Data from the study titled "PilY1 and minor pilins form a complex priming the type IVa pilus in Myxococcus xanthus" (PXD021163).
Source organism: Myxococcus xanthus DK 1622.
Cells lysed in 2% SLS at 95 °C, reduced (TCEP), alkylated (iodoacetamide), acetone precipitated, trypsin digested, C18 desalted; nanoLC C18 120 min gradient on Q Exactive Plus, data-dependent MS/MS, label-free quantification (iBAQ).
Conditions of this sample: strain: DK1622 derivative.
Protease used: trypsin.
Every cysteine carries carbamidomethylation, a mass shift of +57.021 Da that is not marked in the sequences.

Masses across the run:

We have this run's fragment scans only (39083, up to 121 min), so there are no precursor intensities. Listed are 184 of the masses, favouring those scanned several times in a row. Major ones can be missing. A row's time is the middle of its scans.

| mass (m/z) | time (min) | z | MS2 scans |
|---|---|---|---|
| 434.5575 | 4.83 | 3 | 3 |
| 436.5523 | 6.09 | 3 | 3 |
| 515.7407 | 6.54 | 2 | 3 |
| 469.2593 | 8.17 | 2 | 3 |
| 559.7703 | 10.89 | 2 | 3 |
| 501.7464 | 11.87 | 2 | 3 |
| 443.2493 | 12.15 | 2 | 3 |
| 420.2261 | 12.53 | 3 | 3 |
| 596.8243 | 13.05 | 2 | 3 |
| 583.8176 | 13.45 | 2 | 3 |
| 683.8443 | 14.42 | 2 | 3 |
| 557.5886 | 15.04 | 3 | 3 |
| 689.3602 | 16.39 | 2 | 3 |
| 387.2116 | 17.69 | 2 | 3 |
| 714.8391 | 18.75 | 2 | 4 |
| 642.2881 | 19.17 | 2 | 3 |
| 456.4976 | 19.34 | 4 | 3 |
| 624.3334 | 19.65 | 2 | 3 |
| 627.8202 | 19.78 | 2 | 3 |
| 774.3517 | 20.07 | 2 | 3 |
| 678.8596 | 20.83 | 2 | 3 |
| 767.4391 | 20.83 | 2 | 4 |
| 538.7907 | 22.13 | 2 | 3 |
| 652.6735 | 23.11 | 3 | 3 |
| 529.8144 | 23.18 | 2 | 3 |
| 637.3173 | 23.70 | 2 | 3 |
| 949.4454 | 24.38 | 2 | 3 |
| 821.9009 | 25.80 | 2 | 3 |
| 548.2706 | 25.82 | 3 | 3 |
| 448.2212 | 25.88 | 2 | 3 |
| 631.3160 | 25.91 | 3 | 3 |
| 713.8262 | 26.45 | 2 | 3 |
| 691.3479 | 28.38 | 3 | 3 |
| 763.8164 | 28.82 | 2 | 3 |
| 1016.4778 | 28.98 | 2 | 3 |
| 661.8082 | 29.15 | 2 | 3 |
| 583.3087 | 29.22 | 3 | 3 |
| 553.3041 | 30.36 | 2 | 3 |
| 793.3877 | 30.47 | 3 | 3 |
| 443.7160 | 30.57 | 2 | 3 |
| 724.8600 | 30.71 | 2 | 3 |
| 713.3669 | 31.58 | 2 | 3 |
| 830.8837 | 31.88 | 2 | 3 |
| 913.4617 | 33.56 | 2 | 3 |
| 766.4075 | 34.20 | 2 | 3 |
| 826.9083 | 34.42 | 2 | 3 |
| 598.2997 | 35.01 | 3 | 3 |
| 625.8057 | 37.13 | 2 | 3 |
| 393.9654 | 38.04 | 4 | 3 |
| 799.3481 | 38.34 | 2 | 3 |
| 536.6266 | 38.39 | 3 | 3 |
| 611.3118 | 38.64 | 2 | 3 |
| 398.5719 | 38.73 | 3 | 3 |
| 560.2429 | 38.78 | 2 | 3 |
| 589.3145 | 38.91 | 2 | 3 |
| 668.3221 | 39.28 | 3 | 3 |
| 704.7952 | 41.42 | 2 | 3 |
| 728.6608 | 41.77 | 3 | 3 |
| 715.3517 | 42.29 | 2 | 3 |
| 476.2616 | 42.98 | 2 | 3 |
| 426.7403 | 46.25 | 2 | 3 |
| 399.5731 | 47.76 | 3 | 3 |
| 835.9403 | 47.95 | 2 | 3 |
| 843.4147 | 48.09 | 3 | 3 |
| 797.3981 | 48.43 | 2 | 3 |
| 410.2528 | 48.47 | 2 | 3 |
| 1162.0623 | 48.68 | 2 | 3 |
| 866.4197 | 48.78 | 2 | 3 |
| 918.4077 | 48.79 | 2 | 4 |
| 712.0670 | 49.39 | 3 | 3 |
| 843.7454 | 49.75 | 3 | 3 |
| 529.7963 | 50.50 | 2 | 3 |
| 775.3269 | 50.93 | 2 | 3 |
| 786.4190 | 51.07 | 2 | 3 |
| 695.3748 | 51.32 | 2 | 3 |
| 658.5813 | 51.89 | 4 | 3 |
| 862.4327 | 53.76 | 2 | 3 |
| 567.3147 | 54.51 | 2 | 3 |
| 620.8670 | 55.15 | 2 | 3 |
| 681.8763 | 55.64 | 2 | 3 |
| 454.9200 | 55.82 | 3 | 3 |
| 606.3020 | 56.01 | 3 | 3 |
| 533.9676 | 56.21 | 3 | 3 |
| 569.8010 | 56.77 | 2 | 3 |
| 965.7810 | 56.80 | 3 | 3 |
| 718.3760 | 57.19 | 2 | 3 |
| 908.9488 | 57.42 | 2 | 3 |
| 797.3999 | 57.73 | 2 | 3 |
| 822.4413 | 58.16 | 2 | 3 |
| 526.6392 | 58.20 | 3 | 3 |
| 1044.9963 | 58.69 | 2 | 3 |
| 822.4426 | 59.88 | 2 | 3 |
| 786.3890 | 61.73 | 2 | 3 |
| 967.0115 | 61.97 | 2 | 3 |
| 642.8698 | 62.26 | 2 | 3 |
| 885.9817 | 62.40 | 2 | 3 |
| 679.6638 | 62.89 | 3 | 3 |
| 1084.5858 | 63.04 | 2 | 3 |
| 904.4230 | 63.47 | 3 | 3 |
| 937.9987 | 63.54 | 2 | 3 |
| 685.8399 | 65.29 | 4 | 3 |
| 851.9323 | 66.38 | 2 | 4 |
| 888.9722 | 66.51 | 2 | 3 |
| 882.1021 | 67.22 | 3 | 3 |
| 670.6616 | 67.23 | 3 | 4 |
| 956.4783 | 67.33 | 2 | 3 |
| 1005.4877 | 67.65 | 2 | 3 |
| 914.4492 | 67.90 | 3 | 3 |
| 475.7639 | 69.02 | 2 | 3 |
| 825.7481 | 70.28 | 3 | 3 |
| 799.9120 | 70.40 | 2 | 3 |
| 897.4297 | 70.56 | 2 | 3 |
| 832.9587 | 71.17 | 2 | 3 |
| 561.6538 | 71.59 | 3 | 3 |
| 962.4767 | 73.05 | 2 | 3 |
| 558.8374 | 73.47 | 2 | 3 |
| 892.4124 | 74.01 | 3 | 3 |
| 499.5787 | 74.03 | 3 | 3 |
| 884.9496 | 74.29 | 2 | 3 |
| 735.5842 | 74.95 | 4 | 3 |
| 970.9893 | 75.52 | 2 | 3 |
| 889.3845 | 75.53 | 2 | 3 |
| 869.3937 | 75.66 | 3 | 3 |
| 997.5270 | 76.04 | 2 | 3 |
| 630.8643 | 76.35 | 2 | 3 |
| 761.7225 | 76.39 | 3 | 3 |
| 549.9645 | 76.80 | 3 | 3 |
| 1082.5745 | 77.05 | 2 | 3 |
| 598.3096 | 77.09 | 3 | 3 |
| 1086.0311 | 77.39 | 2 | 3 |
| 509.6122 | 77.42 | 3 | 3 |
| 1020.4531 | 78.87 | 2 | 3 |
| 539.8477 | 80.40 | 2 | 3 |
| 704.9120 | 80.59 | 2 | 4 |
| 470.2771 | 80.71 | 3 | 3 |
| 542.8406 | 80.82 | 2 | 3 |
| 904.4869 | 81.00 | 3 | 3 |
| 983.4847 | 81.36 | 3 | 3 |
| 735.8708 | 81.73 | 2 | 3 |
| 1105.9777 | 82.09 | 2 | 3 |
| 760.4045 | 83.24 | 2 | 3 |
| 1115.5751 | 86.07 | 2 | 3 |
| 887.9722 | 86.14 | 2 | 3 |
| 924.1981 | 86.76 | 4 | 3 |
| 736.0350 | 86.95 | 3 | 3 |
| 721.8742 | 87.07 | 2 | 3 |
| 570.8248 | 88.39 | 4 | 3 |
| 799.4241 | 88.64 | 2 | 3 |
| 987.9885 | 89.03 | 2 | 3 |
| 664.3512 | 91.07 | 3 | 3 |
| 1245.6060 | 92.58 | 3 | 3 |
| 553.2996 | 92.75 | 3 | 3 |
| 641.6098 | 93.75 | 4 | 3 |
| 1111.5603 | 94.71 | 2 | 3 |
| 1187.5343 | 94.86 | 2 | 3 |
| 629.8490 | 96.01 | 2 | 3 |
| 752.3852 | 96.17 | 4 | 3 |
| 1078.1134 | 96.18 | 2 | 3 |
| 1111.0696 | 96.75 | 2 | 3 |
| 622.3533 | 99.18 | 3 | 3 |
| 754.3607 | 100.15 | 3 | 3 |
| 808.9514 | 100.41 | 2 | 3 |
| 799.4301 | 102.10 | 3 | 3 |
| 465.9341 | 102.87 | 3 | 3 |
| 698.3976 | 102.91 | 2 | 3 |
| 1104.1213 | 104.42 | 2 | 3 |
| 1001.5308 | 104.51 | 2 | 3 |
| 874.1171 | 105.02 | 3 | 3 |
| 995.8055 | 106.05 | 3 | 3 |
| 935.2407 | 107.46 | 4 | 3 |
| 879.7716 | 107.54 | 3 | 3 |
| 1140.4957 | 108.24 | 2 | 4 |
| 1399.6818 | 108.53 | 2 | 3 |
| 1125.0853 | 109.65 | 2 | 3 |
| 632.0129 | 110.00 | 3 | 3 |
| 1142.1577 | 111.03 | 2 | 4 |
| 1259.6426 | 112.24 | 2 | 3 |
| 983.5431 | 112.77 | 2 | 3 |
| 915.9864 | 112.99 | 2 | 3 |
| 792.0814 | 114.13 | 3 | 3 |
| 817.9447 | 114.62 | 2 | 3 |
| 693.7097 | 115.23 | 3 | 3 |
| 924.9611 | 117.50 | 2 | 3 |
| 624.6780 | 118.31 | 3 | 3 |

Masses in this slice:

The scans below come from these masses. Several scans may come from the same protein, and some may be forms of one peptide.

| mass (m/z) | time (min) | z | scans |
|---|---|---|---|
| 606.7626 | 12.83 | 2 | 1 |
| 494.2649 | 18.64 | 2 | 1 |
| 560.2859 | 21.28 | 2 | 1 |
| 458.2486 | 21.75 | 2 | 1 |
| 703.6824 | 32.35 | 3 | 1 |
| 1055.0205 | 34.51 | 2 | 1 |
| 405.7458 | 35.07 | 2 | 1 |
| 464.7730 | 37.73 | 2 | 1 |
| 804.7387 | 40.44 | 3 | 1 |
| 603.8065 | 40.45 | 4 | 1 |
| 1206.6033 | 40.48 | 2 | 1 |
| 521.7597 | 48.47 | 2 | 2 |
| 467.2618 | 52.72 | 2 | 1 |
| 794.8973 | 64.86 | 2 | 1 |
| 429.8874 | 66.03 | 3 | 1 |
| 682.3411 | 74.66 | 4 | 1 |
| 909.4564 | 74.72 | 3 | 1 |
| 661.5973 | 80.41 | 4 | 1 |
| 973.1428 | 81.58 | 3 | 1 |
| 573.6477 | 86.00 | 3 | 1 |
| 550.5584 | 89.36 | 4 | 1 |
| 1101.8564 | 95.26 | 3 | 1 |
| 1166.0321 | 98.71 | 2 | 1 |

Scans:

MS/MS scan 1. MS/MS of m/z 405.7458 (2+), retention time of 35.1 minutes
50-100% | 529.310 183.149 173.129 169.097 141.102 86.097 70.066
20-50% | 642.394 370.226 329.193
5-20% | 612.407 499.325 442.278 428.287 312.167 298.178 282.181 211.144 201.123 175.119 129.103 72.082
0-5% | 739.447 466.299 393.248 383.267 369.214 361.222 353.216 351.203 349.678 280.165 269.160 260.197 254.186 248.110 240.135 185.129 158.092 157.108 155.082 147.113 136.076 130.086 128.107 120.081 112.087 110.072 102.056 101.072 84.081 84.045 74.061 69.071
Candidates:
1. APISIPGR	99%
Source protein: Heat shock protein 70 family protein (MXAN_5322, Q1D1K1)
Fragment ions: 175.119 (y1); 329.193 (y3); 442.278 (y4); 529.310 (y5); 642.394 (y6); 739.447 (y7); 370.226 (y7^2); 169.097 (b2); 282.181 (b3); 369.214 (b4); 157.108 (y1-H2O); 158.092 (y1-NH3); 312.167 (y3-NH3); 361.222 (y7-H2O^2); 351.203 (b4-H2O); 141.102 (a2); 254.186 (a3); 155.082 (internal PG); 173.129 (internal IS-CO); 183.149 (internal PI-CO); 201.123 (internal IS); 211.144 (internal PI); 280.165 (internal PIS-H2O); 298.178 (internal PIS); 70.066 (imm P); 86.097 (imm L/I); 112.087 (imm R-NH3)

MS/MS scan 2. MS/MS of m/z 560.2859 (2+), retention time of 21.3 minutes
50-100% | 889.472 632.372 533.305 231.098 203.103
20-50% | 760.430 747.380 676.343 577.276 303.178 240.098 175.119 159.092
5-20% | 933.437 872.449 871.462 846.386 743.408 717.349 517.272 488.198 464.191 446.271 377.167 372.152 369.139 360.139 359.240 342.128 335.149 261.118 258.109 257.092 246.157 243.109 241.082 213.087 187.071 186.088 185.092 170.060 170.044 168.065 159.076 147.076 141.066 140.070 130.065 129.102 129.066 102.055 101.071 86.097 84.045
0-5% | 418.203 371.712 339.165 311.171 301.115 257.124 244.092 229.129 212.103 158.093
Candidates:
1. TEEQVSSLAR	99%
Source protein: Uncharacterized protein (MXAN_4413, Q1D439)
Fragment ions: 175.119 (y1); 246.157 (y2); 359.240 (y3); 446.271 (y4); 533.305 (y5); 632.372 (y6); 760.430 (y7); 889.472 (y8); 231.098 (b2); 360.139 (b3); 488.198 (b4); 158.093 (y1-NH3); 229.129 (y2-NH3); 743.408 (y7-NH3); 371.712 (y7-H2O^2); 871.462 (y8-H2O); 872.449 (y8-NH3); 213.087 (b2-H2O); 342.128 (b3-H2O); 203.103 (a2); 240.098 (internal EQ-H2O); 258.109 (internal EQ); 84.045 (imm E-H2O); 86.097 (imm L/I); 101.071 (imm Q); 102.055 (imm E)

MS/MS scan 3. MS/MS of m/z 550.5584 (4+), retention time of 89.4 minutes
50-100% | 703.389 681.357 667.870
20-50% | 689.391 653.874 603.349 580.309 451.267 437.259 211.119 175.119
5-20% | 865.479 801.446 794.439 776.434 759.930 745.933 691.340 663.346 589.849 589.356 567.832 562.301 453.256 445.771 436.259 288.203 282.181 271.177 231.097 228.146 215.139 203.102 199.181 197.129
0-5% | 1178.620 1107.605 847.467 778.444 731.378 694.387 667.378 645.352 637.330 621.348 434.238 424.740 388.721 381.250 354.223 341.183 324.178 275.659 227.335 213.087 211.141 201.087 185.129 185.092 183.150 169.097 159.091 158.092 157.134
Candidates:
1. ARPAGPALRPFAEALTEYLR	99%
Source protein: Uncharacterized protein (MXAN_4413, Q1D439)
Fragment ions: 175.119 (y1); 288.203 (y2); 451.267 (y3); 580.309 (y4); 681.357 (y5); 341.183 (y5^2); 794.439 (y6); 865.479 (y7); 228.146 (b2); 453.256 (b5); 275.659 (b6^2); 621.348 (b7); 445.771 (b9^2); 567.832 (b11^2); 603.349 (b12^2); 667.870 (b13^2); 703.389 (b14^2); 759.930 (b15^2); 158.092 (y1-NH3); 271.177 (y2-NH3); 434.238 (y3-NH3); 562.301 (y4-H2O); 663.346 (y5-H2O); 776.434 (y6-H2O); 388.721 (y6-H2O^2); 847.467 (y7-H2O); 211.119 (b2-NH3); 437.259 (b9-NH3^2); 694.387 (b14-H2O^2); 801.446 (b16-H2O^2); 157.134 (internal AL-CO); 169.097 (internal PA); 185.129 (internal AL); 197.129 (internal LT-H2O); 201.087 (internal AE); 203.102 (internal TE-CO); 213.087 (internal TE-H2O); 215.139 (internal LT); 231.097 (internal TE); 282.181 (internal PAL)

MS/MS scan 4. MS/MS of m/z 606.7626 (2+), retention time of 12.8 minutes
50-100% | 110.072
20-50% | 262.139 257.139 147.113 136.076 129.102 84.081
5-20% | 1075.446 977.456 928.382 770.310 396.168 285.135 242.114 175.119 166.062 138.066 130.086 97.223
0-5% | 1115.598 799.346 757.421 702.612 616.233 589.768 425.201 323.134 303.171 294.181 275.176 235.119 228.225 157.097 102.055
Candidates:
1. HFEDSATYDK	99%
Source protein: ABC transporter, permease/ATP-binding protein (MXAN_6934, Q1CX25)
Fragment ions: 147.113 (y1); 262.139 (y2); 425.201 (y3); 799.346 (y7); 928.382 (y8); 1075.446 (y9); 285.135 (b2); 616.233 (b5); 129.102 (y1-H2O); 130.086 (y1-NH3); 396.168 (b3-H2O); 770.310 (b7-H2O); 257.139 (a2); 84.081 (imm K-NH3); 102.055 (imm E); 110.072 (imm H); 136.076 (imm Y)

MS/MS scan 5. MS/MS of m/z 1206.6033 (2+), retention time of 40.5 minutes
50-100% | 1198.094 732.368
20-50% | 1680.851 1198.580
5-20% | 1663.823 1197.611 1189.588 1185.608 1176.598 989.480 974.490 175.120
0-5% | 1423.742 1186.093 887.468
Candidates:
1. FRAELDQEQHAISGQGLGAQTR	60%
Source protein: Uncharacterized protein (MXAN_4413, Q1D439), if the peptide is right
Fragment ions: 175.120 (y1); 887.468 (y9); 974.490 (y10); 1423.742 (y14); 1680.851 (y16); 732.368 (b6); 989.480 (b8); 1663.823 (y16-NH3); 1197.611 (precursor-H2O^2); 1198.094 (precursor-NH3^2)

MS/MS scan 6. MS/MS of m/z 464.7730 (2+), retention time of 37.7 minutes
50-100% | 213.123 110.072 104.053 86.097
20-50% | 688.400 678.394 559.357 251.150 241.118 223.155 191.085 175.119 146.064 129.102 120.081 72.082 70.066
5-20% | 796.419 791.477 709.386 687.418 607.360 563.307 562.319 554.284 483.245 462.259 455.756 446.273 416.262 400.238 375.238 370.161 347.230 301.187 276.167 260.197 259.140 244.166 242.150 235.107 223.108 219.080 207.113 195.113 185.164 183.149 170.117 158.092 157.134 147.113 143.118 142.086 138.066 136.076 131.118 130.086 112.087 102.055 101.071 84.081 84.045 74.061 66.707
Candidates:
1. HLAAFLTR	99%
Source protein: Heat shock protein 70 family protein (MXAN_5322, Q1D1K1)
Fragment ions: 175.119 (y1); 276.167 (y2); 607.360 (y5); 678.394 (y6); 791.477 (y7); 251.150 (b2); 158.092 (y1-NH3); 259.140 (y2-NH3); 223.155 (a2); 74.061 (imm T); 86.097 (imm L/I); 110.072 (imm H); 112.087 (imm R-NH3); 120.081 (imm F)

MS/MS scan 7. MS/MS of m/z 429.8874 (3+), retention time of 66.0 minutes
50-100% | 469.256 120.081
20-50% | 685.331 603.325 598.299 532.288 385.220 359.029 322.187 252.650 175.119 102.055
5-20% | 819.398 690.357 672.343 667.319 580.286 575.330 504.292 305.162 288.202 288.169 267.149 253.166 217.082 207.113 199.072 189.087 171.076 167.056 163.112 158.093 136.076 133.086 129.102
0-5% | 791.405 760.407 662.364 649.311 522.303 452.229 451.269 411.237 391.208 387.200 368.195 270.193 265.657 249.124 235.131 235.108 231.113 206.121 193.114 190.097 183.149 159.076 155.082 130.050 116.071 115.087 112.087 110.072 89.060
Candidates:
1. LRDFASEFFR	99%
Source protein: Uncharacterized protein (MXAN_4413, Q1D439)
Fragment ions: 175.119 (y1); 322.187 (y2); 469.256 (y3); 235.131 (y3^2); 598.299 (y4); 685.331 (y5); 270.193 (b2); 385.220 (b3); 193.114 (b3^2); 532.288 (b4); 603.325 (b5); 690.357 (b6); 819.398 (b7); 158.093 (y1-NH3); 305.162 (y2-NH3); 580.286 (y4-H2O); 667.319 (y5-H2O); 253.166 (b2-NH3); 368.195 (b3-NH3); 672.343 (b6-H2O); 504.292 (a4); 575.330 (a5); 662.364 (a6); 791.405 (a7); 159.076 (internal AS); 189.087 (internal SE-CO); 199.072 (internal SE-H2O); 217.082 (internal SE); 102.055 (imm E); 112.087 (imm R-NH3); 120.081 (imm F)

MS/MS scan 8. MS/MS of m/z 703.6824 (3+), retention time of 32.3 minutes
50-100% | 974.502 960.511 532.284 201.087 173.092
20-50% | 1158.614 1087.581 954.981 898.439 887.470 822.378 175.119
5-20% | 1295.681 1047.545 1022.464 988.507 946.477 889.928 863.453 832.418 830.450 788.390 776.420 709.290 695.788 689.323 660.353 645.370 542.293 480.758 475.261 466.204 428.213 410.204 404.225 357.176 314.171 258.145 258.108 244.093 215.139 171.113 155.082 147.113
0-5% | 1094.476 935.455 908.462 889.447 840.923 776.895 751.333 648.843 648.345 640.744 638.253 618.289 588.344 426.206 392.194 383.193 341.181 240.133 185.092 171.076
Candidates:
1. AELDQEQHAISGQGLGAQTR	99%
Source protein: Uncharacterized protein (MXAN_4413, Q1D439)
Fragment ions: 175.119 (y1); 404.225 (y3); 475.261 (y4); 532.284 (y5); 645.370 (y6); 830.450 (y8); 887.470 (y9); 974.502 (y10); 1087.581 (y11); 1158.614 (y12); 1295.681 (y13); 648.345 (y13^2); 776.895 (y15^2); 840.923 (y16^2); 898.439 (y17^2); 954.981 (y18^2); 201.087 (b2); 314.171 (b3); 1022.464 (b9); 832.418 (y16-NH3^2); 889.928 (y17-NH3^2); 173.092 (a2); 244.093 (internal DQ); 258.108 (internal QE); 357.176 (internal LDQ); 466.204 (internal EQHA); 648.843 (y13^2 isotope)
Likely co-fragmented peptide: LGSTSPSSTALTAGR, 2+, precursor 703.37. Ions: 171.113 (b2); 258.145 (b3); 588.344 (y6); 863.453 (y9); 960.511 (y10); 1047.545 (y11)

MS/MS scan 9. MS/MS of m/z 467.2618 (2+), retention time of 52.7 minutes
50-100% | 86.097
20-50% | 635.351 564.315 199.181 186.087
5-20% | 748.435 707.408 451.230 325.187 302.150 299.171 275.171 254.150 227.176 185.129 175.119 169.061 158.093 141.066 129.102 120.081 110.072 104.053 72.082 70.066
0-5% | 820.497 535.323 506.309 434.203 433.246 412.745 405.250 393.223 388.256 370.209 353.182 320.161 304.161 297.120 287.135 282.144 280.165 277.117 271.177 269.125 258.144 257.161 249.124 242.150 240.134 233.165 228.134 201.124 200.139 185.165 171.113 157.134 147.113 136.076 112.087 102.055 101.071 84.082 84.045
Candidates:
1. ANLAIFER	99%
Source protein: Uncharacterized protein (MXAN_4413, Q1D439)
Fragment ions: 175.119 (y1); 304.161 (y2); 451.230 (y3); 564.315 (y4); 635.351 (y5); 748.435 (y6); 186.087 (b2); 299.171 (b3); 370.209 (b4); 287.135 (y2-NH3); 434.203 (y3-NH3); 169.061 (b2-NH3); 282.144 (b3-NH3); 353.182 (b4-NH3); 158.093 (a2); 271.177 (a3); 157.134 (internal LA-CO); 185.129 (internal LA); 200.139 (internal NL-CO); 228.134 (internal NL); 249.124 (internal FE-CO); 277.117 (internal FE); 84.045 (imm E-H2O); 86.097 (imm L/I); 102.055 (imm E); 112.087 (imm R-NH3); 120.081 (imm F)
Likely co-fragmented peptide: LLATFIQK, 2+, precursor 467.29. Ions: 147.113 (y1); 227.176 (b2); 275.171 (y2); 388.256 (y3); 535.323 (y4); 707.408 (y6); 820.497 (y7)

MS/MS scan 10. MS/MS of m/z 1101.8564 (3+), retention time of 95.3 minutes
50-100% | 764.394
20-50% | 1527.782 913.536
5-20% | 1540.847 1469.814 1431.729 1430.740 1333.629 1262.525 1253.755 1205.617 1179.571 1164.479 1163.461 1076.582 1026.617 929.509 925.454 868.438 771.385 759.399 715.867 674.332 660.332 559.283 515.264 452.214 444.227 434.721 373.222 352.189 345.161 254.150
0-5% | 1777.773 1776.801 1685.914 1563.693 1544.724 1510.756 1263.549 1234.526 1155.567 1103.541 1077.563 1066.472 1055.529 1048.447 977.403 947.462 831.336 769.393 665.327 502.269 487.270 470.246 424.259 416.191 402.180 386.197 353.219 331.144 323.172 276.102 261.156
Candidates:
1. ALCVAPFGMEEGTQADVPPQEFGLVTGEPTR	90%
Source protein: Heat shock protein 70 family protein (MXAN_5322, Q1D1K1)
Fragment ions: 373.222 (y3); 502.269 (y4); 559.283 (y5); 660.332 (y6); 929.509 (y9); 1076.582 (y10); 1205.617 (y11); 1430.740 (y13); 715.867 (y13^2); 1527.782 (y14); 764.394 (y14^2); 345.161 (b3); 444.227 (b4); 515.264 (b5); 759.399 (b7); 947.462 (b9); 1776.801 (b17); 1510.756 (y14-NH3); 487.270 (a5); 323.172 (internal PPQ); 331.144 (internal CVA); 452.214 (internal PPQE)

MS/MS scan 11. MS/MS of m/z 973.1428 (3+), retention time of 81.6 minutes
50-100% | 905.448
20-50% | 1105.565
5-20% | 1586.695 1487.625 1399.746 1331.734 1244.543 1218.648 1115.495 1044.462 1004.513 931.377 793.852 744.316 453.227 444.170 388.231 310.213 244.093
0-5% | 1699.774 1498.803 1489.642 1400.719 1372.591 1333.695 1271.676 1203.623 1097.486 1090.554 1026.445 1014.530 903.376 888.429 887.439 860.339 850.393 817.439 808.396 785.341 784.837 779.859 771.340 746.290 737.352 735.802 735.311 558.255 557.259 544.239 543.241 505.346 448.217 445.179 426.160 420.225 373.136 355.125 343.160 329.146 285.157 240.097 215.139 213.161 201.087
Candidates:
1. EREESDNALAEQDVIITVPASFDAAAR	99%
Source protein: Heat shock protein 70 family protein (MXAN_5322, Q1D1K1)
Fragment ions: 388.231 (y4); 737.352 (y7); 808.396 (y8); 905.448 (y9); 453.227 (y9^2); 1004.513 (y10); 1105.565 (y11); 1218.648 (y12); 1331.734 (y13); 544.239 (b4); 746.290 (b6); 860.339 (b7); 931.377 (b8); 1044.462 (b9); 1115.495 (b10); 558.255 (b10^2); 1244.543 (b11); 1372.591 (b12); 1487.625 (b13); 744.316 (b13^2); 1586.695 (b14); 793.852 (b14^2); 1699.774 (b15); 850.393 (b15^2); 887.439 (y9-H2O); 888.429 (y9-NH3); 1026.445 (b9-H2O); 1097.486 (b10-H2O); 735.311 (b13-H2O^2); 735.802 (b13-NH3^2); 785.341 (b14-NH3^2); 903.376 (a8); 201.087 (internal AE); 213.161 (internal VI); 215.139 (internal IT); 244.093 (internal QD); 329.146 (internal AEQ); 343.160 (internal QDV); 355.125 (internal EQD-H2O); 373.136 (internal EQD); 444.170 (internal AEQD)

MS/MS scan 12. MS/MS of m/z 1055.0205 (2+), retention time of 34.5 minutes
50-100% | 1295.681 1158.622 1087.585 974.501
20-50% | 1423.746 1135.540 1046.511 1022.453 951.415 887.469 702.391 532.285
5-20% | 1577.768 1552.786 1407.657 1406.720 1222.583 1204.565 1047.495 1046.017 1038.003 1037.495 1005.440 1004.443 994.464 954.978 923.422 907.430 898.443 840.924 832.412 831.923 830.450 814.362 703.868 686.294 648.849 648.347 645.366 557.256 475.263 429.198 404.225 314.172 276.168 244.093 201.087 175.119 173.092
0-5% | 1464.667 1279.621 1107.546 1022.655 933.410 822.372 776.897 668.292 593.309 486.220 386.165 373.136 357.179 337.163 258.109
Same neutral mass as scan 8, in a different charge state, but 2 min later. Shared peaks include that scan's y11, y12, y13, y13^2, y15^2, y16^2, y17^2 and y18^2.
Candidates:
1. AELDQEQHAISGQGLGAQTR	99%
Source protein: Uncharacterized protein (MXAN_4413, Q1D439)
Fragment ions: 175.119 (y1); 276.168 (y2); 404.225 (y3); 475.263 (y4); 532.285 (y5); 645.366 (y6); 702.391 (y7); 830.450 (y8); 887.469 (y9); 974.501 (y10); 1087.585 (y11); 1158.622 (y12); 1295.681 (y13); 648.347 (y13^2); 1423.746 (y14); 1552.786 (y15); 776.897 (y15^2); 840.924 (y16^2); 898.443 (y17^2); 954.978 (y18^2); 201.087 (b2); 314.172 (b3); 429.198 (b4); 557.256 (b5); 686.294 (b6); 814.362 (b7); 951.415 (b8); 1022.453 (b9); 1135.540 (b10); 1222.583 (b11); 1407.657 (b13); 1464.667 (b14); 1577.768 (b15); 1406.720 (y14-NH3); 703.868 (y14-NH3^2); 831.923 (y16-H2O^2); 832.412 (y16-NH3^2); 668.292 (b6-H2O); 933.410 (b8-H2O); 1004.443 (b9-H2O); 1005.440 (b9-NH3); 1204.565 (b11-H2O); 173.092 (a2); 923.422 (a8); 994.464 (a9); 1107.546 (a10); 1046.017 (precursor-H2O^2); 1046.511 (precursor-NH3^2); 244.093 (internal DQ); 258.109 (internal QE); 337.163 (internal QHA); 357.179 (internal LDQ); 373.136 (internal DQE); 386.165 (internal QEQ); 486.220 (internal ELDQ); 648.849 (y13^2 isotope)

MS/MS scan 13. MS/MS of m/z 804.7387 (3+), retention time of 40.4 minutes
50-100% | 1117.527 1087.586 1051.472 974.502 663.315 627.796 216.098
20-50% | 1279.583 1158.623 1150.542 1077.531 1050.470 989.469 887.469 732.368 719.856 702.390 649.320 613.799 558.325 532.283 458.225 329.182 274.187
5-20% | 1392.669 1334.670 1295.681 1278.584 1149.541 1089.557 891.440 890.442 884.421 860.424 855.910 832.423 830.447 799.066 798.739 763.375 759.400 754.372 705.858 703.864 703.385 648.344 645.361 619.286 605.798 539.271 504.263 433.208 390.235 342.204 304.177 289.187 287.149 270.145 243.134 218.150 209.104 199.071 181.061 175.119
Against scan 12, the neutral mass is about 303.17 Da heavier. Shared peaks include that scan's y7, y8, y9, y10, y11, y12, y13 and y13^2. Shifted by that mass: scan 12's b4 to 732.368 (b6 here), b5 to 860.424 (b7 here), b6 to 989.469 (b8 here), b7 to 1117.527 (b9 here).
Candidates:
1. FRAELDQEQHAISGQGLGAQTR	99%
Source protein: Uncharacterized protein (MXAN_4413, Q1D439)
Fragment ions: 175.119 (y1); 532.283 (y5); 645.361 (y6); 702.390 (y7); 830.447 (y8); 887.469 (y9); 974.502 (y10); 1087.586 (y11); 1158.623 (y12); 1295.681 (y13); 648.344 (y13^2); 304.177 (b2); 732.368 (b6); 860.424 (b7); 989.469 (b8); 1117.527 (b9); 627.796 (b10^2); 663.315 (b11^2); 719.856 (b12^2); 763.375 (b13^2); 855.910 (b15^2); 884.421 (b16^2); 703.864 (y14-NH3^2); 287.149 (b2-NH3); 619.286 (b10-NH3^2); 754.372 (b13-H2O^2); 798.739 (precursor-H2O^3); 799.066 (precursor-NH3^3); 209.104 (internal HA); 243.134 (internal EL)
Likely co-fragmented peptide: SQLEVCMNSPATAAK, 2+, precursor 803.88. Ions: 216.098 (b2); 218.150 (y2); 289.187 (y3); 329.182 (b3); 390.235 (y4); 458.225 (b4); 558.325 (y6); 759.400 (y8); 890.442 (y9); 1050.470 (y10); 1149.541 (y11); 1278.584 (y12)

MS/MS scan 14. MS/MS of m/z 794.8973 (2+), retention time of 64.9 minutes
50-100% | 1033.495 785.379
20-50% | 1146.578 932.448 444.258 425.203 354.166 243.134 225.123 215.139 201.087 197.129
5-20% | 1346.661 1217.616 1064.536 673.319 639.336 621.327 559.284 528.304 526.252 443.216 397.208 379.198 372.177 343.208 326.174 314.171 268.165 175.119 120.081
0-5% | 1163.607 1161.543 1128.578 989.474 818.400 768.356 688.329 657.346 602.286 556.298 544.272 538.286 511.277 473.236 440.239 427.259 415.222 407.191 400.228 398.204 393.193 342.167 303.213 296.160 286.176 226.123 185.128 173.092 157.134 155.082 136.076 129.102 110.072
Candidates:
1. ELEALTFPEDTPAR	99%
Source protein: Uncharacterized protein (MXAN_4413, Q1D439)
Fragment ions: 175.119 (y1); 343.208 (y3); 444.258 (y4); 559.284 (y5); 688.329 (y6); 785.379 (y7); 393.193 (y7^2); 932.448 (y8); 1033.495 (y9); 1146.578 (y10); 1217.616 (y11); 1346.661 (y12); 243.134 (b2); 372.177 (b3); 443.216 (b4); 556.298 (b5); 657.346 (b6); 768.356 (y7-NH3); 1128.578 (y10-H2O); 225.123 (b2-H2O); 354.166 (b3-H2O); 425.203 (b4-H2O); 538.286 (b5-H2O); 639.336 (b6-H2O); 215.139 (a2); 415.222 (a4); 528.304 (a5); 157.134 (internal AL-CO); 173.092 (internal EA-CO); 185.128 (internal AL); 201.087 (internal EA); 268.165 (internal ALT-H2O); 286.176 (internal ALT); 296.160 (internal LEA-H2O); 314.171 (internal LEA); 120.081 (imm F)

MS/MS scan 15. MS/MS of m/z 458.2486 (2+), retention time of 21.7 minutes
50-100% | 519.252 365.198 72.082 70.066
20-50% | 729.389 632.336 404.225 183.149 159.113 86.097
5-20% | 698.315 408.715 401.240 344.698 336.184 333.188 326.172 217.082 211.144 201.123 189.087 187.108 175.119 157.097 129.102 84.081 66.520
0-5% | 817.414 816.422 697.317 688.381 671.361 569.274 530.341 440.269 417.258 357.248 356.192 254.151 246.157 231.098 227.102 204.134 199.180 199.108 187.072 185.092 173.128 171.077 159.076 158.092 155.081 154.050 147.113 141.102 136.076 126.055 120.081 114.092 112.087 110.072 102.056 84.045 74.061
Candidates:
1. VSPLDASAR	99%
Source protein: Heat shock protein 70 family protein (MXAN_5322, Q1D1K1)
Fragment ions: 175.119 (y1); 246.157 (y2); 333.188 (y3); 404.225 (y4); 519.252 (y5); 632.336 (y6); 729.389 (y7); 365.198 (y7^2); 816.422 (y8); 408.715 (y8^2); 187.108 (b2); 158.092 (y1-NH3); 356.192 (y7-H2O^2); 159.113 (a2); 157.097 (internal SP-CO); 159.076 (internal AS); 183.149 (internal PL-CO); 185.092 (internal SP); 187.072 (internal DA); 211.144 (internal PL); 326.172 (internal PLD); 70.066 (imm P); 72.082 (imm V); 86.097 (imm L/I); 112.087 (imm R-NH3)

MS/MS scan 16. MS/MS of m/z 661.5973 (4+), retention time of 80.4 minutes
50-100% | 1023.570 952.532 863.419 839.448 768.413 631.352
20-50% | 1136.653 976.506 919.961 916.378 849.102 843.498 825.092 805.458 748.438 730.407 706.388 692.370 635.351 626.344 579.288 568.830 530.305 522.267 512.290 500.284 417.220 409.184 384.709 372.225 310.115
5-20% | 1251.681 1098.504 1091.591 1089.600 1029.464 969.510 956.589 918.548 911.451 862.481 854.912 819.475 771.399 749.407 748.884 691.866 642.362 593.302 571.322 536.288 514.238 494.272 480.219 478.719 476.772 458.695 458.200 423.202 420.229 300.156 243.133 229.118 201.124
Candidates:
1. VAVGDHILLGGDNMDLALAHTLNQR	99%
Source protein: Heat shock protein 70 family protein (MXAN_5322, Q1D1K1)
Fragment ions: 417.220 (y3); 530.305 (y4); 631.352 (y5); 768.413 (y6); 384.709 (y6^2); 839.448 (y7); 420.229 (y7^2); 952.532 (y8); 476.772 (y8^2); 1023.570 (y9); 512.290 (y9^2); 1136.653 (y10); 568.830 (y10^2); 1251.681 (y11); 626.344 (y11^2); 691.866 (y12^2); 748.884 (y13^2); 863.419 (y16^2); 919.961 (y17^2); 976.506 (y18^2); 825.092 (y23^3); 579.288 (b6); 692.370 (b7); 805.458 (b8); 918.548 (b9); 854.912 (y16-NH3^2); 911.451 (y17-NH3^2); 201.124 (internal DL-CO); 229.118 (internal DL); 300.156 (internal DLA); 310.115 (internal GDH); 409.184 (internal VGDH); 423.202 (internal GDHI)
Likely co-fragmented peptide: THEYEQQLIIEEAILR, 3+, precursor 662.35. Ions: 730.407 (y6); 843.498 (y7); 916.378 (b7); 1029.464 (b8)

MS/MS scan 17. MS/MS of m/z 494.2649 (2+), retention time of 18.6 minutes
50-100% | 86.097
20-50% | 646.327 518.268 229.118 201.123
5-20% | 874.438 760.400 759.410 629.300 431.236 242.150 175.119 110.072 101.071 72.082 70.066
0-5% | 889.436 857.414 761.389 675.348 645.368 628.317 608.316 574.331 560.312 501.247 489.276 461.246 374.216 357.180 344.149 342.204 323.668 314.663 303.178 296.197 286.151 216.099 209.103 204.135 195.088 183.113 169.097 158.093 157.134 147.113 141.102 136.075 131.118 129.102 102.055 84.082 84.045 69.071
Candidates:
1. LDIQSGAQR	99%
Source protein: Uncharacterized protein (MXAN_4413, Q1D439)
Fragment ions: 175.119 (y1); 303.178 (y2); 374.216 (y3); 431.236 (y4); 518.268 (y5); 646.327 (y6); 323.668 (y6^2); 759.410 (y7); 874.438 (y8); 229.118 (b2); 342.204 (b3); 158.093 (y1-NH3); 286.151 (y2-NH3); 501.247 (y5-NH3); 628.317 (y6-H2O); 629.300 (y6-NH3); 314.663 (y6-H2O^2); 857.414 (y8-NH3); 201.123 (a2); 216.099 (internal QS); 242.150 (internal IQ); 357.180 (internal DIQ); 84.045 (imm Q-NH3); 86.097 (imm L/I); 101.071 (imm Q)
Likely co-fragmented peptide: VEDALNATR, 2+, precursor 494.76. Ions: 461.246 (y4); 574.331 (y5); 645.368 (y6); 760.400 (y7); 889.436 (y8)

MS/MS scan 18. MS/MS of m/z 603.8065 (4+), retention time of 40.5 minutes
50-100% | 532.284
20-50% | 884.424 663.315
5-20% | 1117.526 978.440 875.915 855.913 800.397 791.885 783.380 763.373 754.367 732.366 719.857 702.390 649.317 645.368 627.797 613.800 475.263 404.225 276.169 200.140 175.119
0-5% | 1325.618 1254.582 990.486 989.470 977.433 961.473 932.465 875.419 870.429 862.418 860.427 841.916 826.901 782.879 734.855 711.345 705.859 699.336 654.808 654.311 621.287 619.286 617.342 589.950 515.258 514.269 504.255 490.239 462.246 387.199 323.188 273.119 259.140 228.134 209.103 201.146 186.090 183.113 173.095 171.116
Same neutral mass as scan 13, at another charge and at about the same time. Recurring here: that scan's b12^2, b13^2, b15^2, b16^2, y1, y5, y6 and y7.
Candidates:
1. FRAELDQEQHAISGQGLGAQTR	99%
Source protein: Uncharacterized protein (MXAN_4413, Q1D439)
Fragment ions: 175.119 (y1); 276.169 (y2); 404.225 (y3); 475.263 (y4); 532.284 (y5); 645.368 (y6); 323.188 (y6^2); 702.390 (y7); 504.255 (b4); 617.342 (b5); 732.366 (b6); 860.427 (b7); 989.470 (b8); 1117.526 (b9); 1254.582 (b10); 627.797 (b10^2); 1325.618 (b11); 663.315 (b11^2); 719.857 (b12^2); 763.373 (b13^2); 791.885 (b14^2); 855.913 (b15^2); 884.424 (b16^2); 589.950 (b16^3); 259.140 (y2-NH3); 387.199 (y3-NH3); 514.269 (y5-H2O); 515.258 (y5-NH3); 619.286 (b10-NH3^2); 654.311 (b11-H2O^2); 654.808 (b11-NH3^2); 711.345 (b12-NH3^2); 754.367 (b13-H2O^2); 782.879 (b14-H2O^2); 875.419 (b16-H2O^2); 875.915 (b16-NH3^2); 961.473 (a8); 209.103 (internal HA); 228.134 (internal GLG); 273.119 (internal SGQ); 783.380 (b14-H2O^2 isotope)

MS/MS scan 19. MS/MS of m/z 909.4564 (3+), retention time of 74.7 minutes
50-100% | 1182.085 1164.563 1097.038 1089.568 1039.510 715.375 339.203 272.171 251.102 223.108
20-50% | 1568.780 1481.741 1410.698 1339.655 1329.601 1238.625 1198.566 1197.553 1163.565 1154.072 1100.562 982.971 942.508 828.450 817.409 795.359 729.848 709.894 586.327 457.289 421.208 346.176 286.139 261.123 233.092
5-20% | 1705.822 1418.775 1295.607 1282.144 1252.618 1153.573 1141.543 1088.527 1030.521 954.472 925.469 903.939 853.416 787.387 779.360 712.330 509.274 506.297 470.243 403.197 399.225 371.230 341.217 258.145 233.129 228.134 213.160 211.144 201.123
Candidates:
1. YSIGIDLGTTHSAASYFNLEEGKPR	99%
Source protein: Heat shock protein 70 family protein (MXAN_5322, Q1D1K1)
Fragment ions: 272.171 (y2); 457.289 (y4); 586.327 (y5); 715.375 (y6); 828.450 (y7); 942.508 (y8); 1089.568 (y9); 1252.618 (y10); 1339.655 (y11); 1410.698 (y12); 1481.741 (y13); 1568.780 (y14); 1705.822 (y15); 853.416 (y15^2); 903.939 (y16^2); 954.472 (y17^2); 982.971 (y18^2); 1039.510 (y19^2); 1097.038 (y20^2); 1153.573 (y21^2); 1182.085 (y22^2); 1238.625 (y23^2); 1282.144 (y24^2); 251.102 (b2); 421.208 (b4); 925.469 (y8-NH3); 1030.521 (y19-H2O^2); 1088.527 (y20-NH3^2); 233.092 (b2-H2O); 346.176 (b3-H2O); 403.197 (b4-H2O); 223.108 (a2); 201.123 (internal SI); 228.134 (internal NL); 258.145 (internal SIG); 286.139 (internal GID); 371.230 (internal SIGI); 399.225 (internal IGID); 1154.072 (y21^2 isotope)

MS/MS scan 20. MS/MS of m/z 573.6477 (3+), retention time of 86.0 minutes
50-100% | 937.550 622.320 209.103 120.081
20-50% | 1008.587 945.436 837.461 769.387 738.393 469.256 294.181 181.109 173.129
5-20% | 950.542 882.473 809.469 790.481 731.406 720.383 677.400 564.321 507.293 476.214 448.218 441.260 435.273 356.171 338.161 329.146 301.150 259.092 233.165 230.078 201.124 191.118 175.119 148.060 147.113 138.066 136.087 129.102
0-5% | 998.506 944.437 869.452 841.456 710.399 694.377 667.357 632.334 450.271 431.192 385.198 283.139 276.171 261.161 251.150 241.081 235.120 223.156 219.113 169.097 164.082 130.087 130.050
Candidates:
1. AFLHPTAVLFN(deam)GGVFK	99%
Source protein: Heat shock protein 70 family protein (MXAN_5322, Q1D1K1)
Fragment ions: 147.113 (y1); 294.181 (y2); 450.271 (y4); 507.293 (y5); 622.320 (y6); 769.387 (y7); 385.198 (y7^2); 882.473 (y8); 694.377 (y13^2); 219.113 (b2); 469.256 (b4); 667.357 (b6); 738.393 (b7); 837.461 (b8); 950.542 (b9); 129.102 (y1-H2O); 130.087 (y1-NH3); 276.171 (y2-H2O); 720.383 (b7-H2O); 191.118 (a2); 441.260 (a4); 710.399 (a7); 809.469 (a8); 223.156 (internal LH-CO); 230.078 (internal N(deam)GG); 233.165 (internal FL-CO); 235.120 (internal HP); 251.150 (internal LH); 261.161 (internal FL); 329.146 (internal N(deam)GGV); 120.081 (imm F)

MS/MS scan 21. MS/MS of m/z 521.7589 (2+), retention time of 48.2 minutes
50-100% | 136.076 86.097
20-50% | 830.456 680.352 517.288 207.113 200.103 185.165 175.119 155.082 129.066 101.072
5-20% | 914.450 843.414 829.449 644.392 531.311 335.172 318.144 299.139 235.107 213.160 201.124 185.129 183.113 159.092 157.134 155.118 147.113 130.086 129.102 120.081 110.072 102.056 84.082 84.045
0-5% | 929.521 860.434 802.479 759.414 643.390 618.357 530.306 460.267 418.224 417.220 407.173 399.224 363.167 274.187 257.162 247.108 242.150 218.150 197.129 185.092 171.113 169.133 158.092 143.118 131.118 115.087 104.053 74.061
Candidates:
1. GAAYYGWVR	99%
Source protein: Heat shock protein 70 family protein (MXAN_5322, Q1D1K1)
Fragment ions: 175.119 (y1); 274.187 (y2); 460.267 (y3); 517.288 (y4); 680.352 (y5); 843.414 (y6); 914.450 (y7); 129.066 (b2); 200.103 (b3); 363.167 (b4); 158.092 (y1-NH3); 257.162 (y2-NH3); 101.072 (a2); 335.172 (a4); 207.113 (internal AY-CO); 235.107 (internal AY); 407.173 (internal YGW); 136.076 (imm Y); 159.092 (imm W)

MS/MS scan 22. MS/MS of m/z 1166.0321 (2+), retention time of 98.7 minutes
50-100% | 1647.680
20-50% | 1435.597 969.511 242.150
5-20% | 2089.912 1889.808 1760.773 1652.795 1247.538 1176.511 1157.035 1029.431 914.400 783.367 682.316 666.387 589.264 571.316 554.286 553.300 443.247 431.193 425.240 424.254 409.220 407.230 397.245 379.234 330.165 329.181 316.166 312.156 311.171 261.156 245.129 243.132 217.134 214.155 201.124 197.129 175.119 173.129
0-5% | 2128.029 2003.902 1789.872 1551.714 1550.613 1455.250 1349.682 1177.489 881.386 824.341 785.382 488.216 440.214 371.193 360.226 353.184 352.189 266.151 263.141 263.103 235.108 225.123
Candidates: no confident match

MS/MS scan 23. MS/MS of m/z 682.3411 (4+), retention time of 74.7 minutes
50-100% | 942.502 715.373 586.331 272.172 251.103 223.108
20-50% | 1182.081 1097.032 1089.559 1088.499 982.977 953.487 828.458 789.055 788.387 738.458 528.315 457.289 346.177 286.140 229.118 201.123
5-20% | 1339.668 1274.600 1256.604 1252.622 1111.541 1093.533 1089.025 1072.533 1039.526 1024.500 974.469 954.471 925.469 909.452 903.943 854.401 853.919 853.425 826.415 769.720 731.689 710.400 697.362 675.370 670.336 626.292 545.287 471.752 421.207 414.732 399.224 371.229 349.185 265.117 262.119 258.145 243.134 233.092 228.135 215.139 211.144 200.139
The same neutral mass as scan 19, at another charge and at about the same time. Shared peaks include scan 19's y11, y15^2, y16^2, y17^2, y18^2, y19^2, y20^2 and y22^2.
Candidates:
1. YSIGIDLGTTHSAASYFNLEEGKPR	99%
Source protein: Heat shock protein 70 family protein (MXAN_5322, Q1D1K1)
Fragment ions: 272.172 (y2); 457.289 (y4); 586.331 (y5); 715.373 (y6); 828.458 (y7); 414.732 (y7^2); 942.502 (y8); 471.752 (y8^2); 1089.559 (y9); 545.287 (y9^2); 1252.622 (y10); 1339.668 (y11); 670.336 (y11^2); 853.425 (y15^2); 903.943 (y16^2); 954.471 (y17^2); 982.977 (y18^2); 1039.526 (y19^2); 1097.032 (y20^2); 731.689 (y20^3); 1182.081 (y22^2); 788.387 (y22^3); 251.103 (b2); 421.207 (b4); 697.362 (y6-H2O); 349.185 (y6-H2O^2); 925.469 (y8-NH3); 1072.533 (y9-NH3); 974.469 (y18-NH3^2); 233.092 (b2-H2O); 346.177 (b3-H2O); 223.108 (a2); 909.452 (precursor^3); 200.139 (internal NL-CO); 201.123 (internal SI); 215.139 (internal LE-CO); 228.135 (internal NL); 229.118 (internal ID); 243.134 (internal LE); 258.145 (internal SIG); 262.119 (internal FN); 286.140 (internal GID); 371.229 (internal SIGI); 399.224 (internal IGID)

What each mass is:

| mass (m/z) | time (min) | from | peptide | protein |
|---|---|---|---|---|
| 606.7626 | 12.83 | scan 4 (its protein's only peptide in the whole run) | HFEDSATYDK | ABC transporter, permease/ATP-binding protein (Q1CX25) (rests on one peptide) |
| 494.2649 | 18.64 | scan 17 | LDIQSGAQR | Uncharacterized protein (Q1D439) |
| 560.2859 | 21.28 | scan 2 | TEEQVSSLAR | Uncharacterized protein (Q1D439) |
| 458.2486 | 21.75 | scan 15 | VSPLDASAR | Heat shock protein 70 family protein (Q1D1K1) |
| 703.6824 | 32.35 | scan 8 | AELDQEQHAISGQGLGAQTR | Uncharacterized protein (Q1D439) |
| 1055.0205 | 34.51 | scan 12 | AELDQEQHAISGQGLGAQTR | Uncharacterized protein (Q1D439) |
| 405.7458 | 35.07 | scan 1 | APISIPGR | Heat shock protein 70 family protein (Q1D1K1) |
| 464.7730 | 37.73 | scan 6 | HLAAFLTR | Heat shock protein 70 family protein (Q1D1K1) |
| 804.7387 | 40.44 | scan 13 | FRAELDQEQHAISGQGLGAQTR | Uncharacterized protein (Q1D439) |
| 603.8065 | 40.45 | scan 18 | FRAELDQEQHAISGQGLGAQTR | Uncharacterized protein (Q1D439) |
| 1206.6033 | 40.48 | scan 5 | FRAELDQEQHAISGQGLGAQTR (uncertain) | Uncharacterized protein (Q1D439), if the peptide is right |
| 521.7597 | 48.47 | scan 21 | GAAYYGWVR | Heat shock protein 70 family protein (Q1D1K1) |
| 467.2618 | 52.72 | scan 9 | ANLAIFER | Uncharacterized protein (Q1D439) |
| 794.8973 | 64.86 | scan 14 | ELEALTFPEDTPAR | Uncharacterized protein (Q1D439) |
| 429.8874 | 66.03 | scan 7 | LRDFASEFFR | Uncharacterized protein (Q1D439) |
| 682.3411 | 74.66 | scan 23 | YSIGIDLGTTHSAASYFNLEEGKPR | Heat shock protein 70 family protein (Q1D1K1) |
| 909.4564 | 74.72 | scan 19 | YSIGIDLGTTHSAASYFNLEEGKPR | Heat shock protein 70 family protein (Q1D1K1) |
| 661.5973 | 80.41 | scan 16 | VAVGDHILLGGDNMDLALAHTLNQR | Heat shock protein 70 family protein (Q1D1K1) |
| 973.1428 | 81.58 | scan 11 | EREESDNALAEQDVIITVPASFDAAAR | Heat shock protein 70 family protein (Q1D1K1) |
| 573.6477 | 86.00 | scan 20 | AFLHPTAVLFN(deam)GGVFK | Heat shock protein 70 family protein (Q1D1K1) |
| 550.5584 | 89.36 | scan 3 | ARPAGPALRPFAEALTEYLR | Uncharacterized protein (Q1D439) |
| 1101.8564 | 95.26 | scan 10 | ALCVAPFGMEEGTQADVPPQEFGLVTGEPTR | Heat shock protein 70 family protein (Q1D1K1) |
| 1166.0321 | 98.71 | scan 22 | unknown | - |

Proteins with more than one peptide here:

- Scans 1, 6, 10, 11, 15, 16, 19, 20, 21 and 23: 9 peptides of Heat shock protein 70 family protein (MXAN_5322, Q1D1K1). These scans cover residues 4-28, 127-135, 151-177, 252-276, 312-319, 379-386, 405-420, 459-467 and 502-532 of its 620 residues.
- Scans 2, 3, 7, 8, 9, 12, 13, 14, 17 and 18: 8 peptides of Uncharacterized protein (MXAN_4413, Q1D439). These scans cover residues 303-312, 332-367, 375-394, 398-405 and 436-454 of its 466 residues. Scan 5 may belong here too.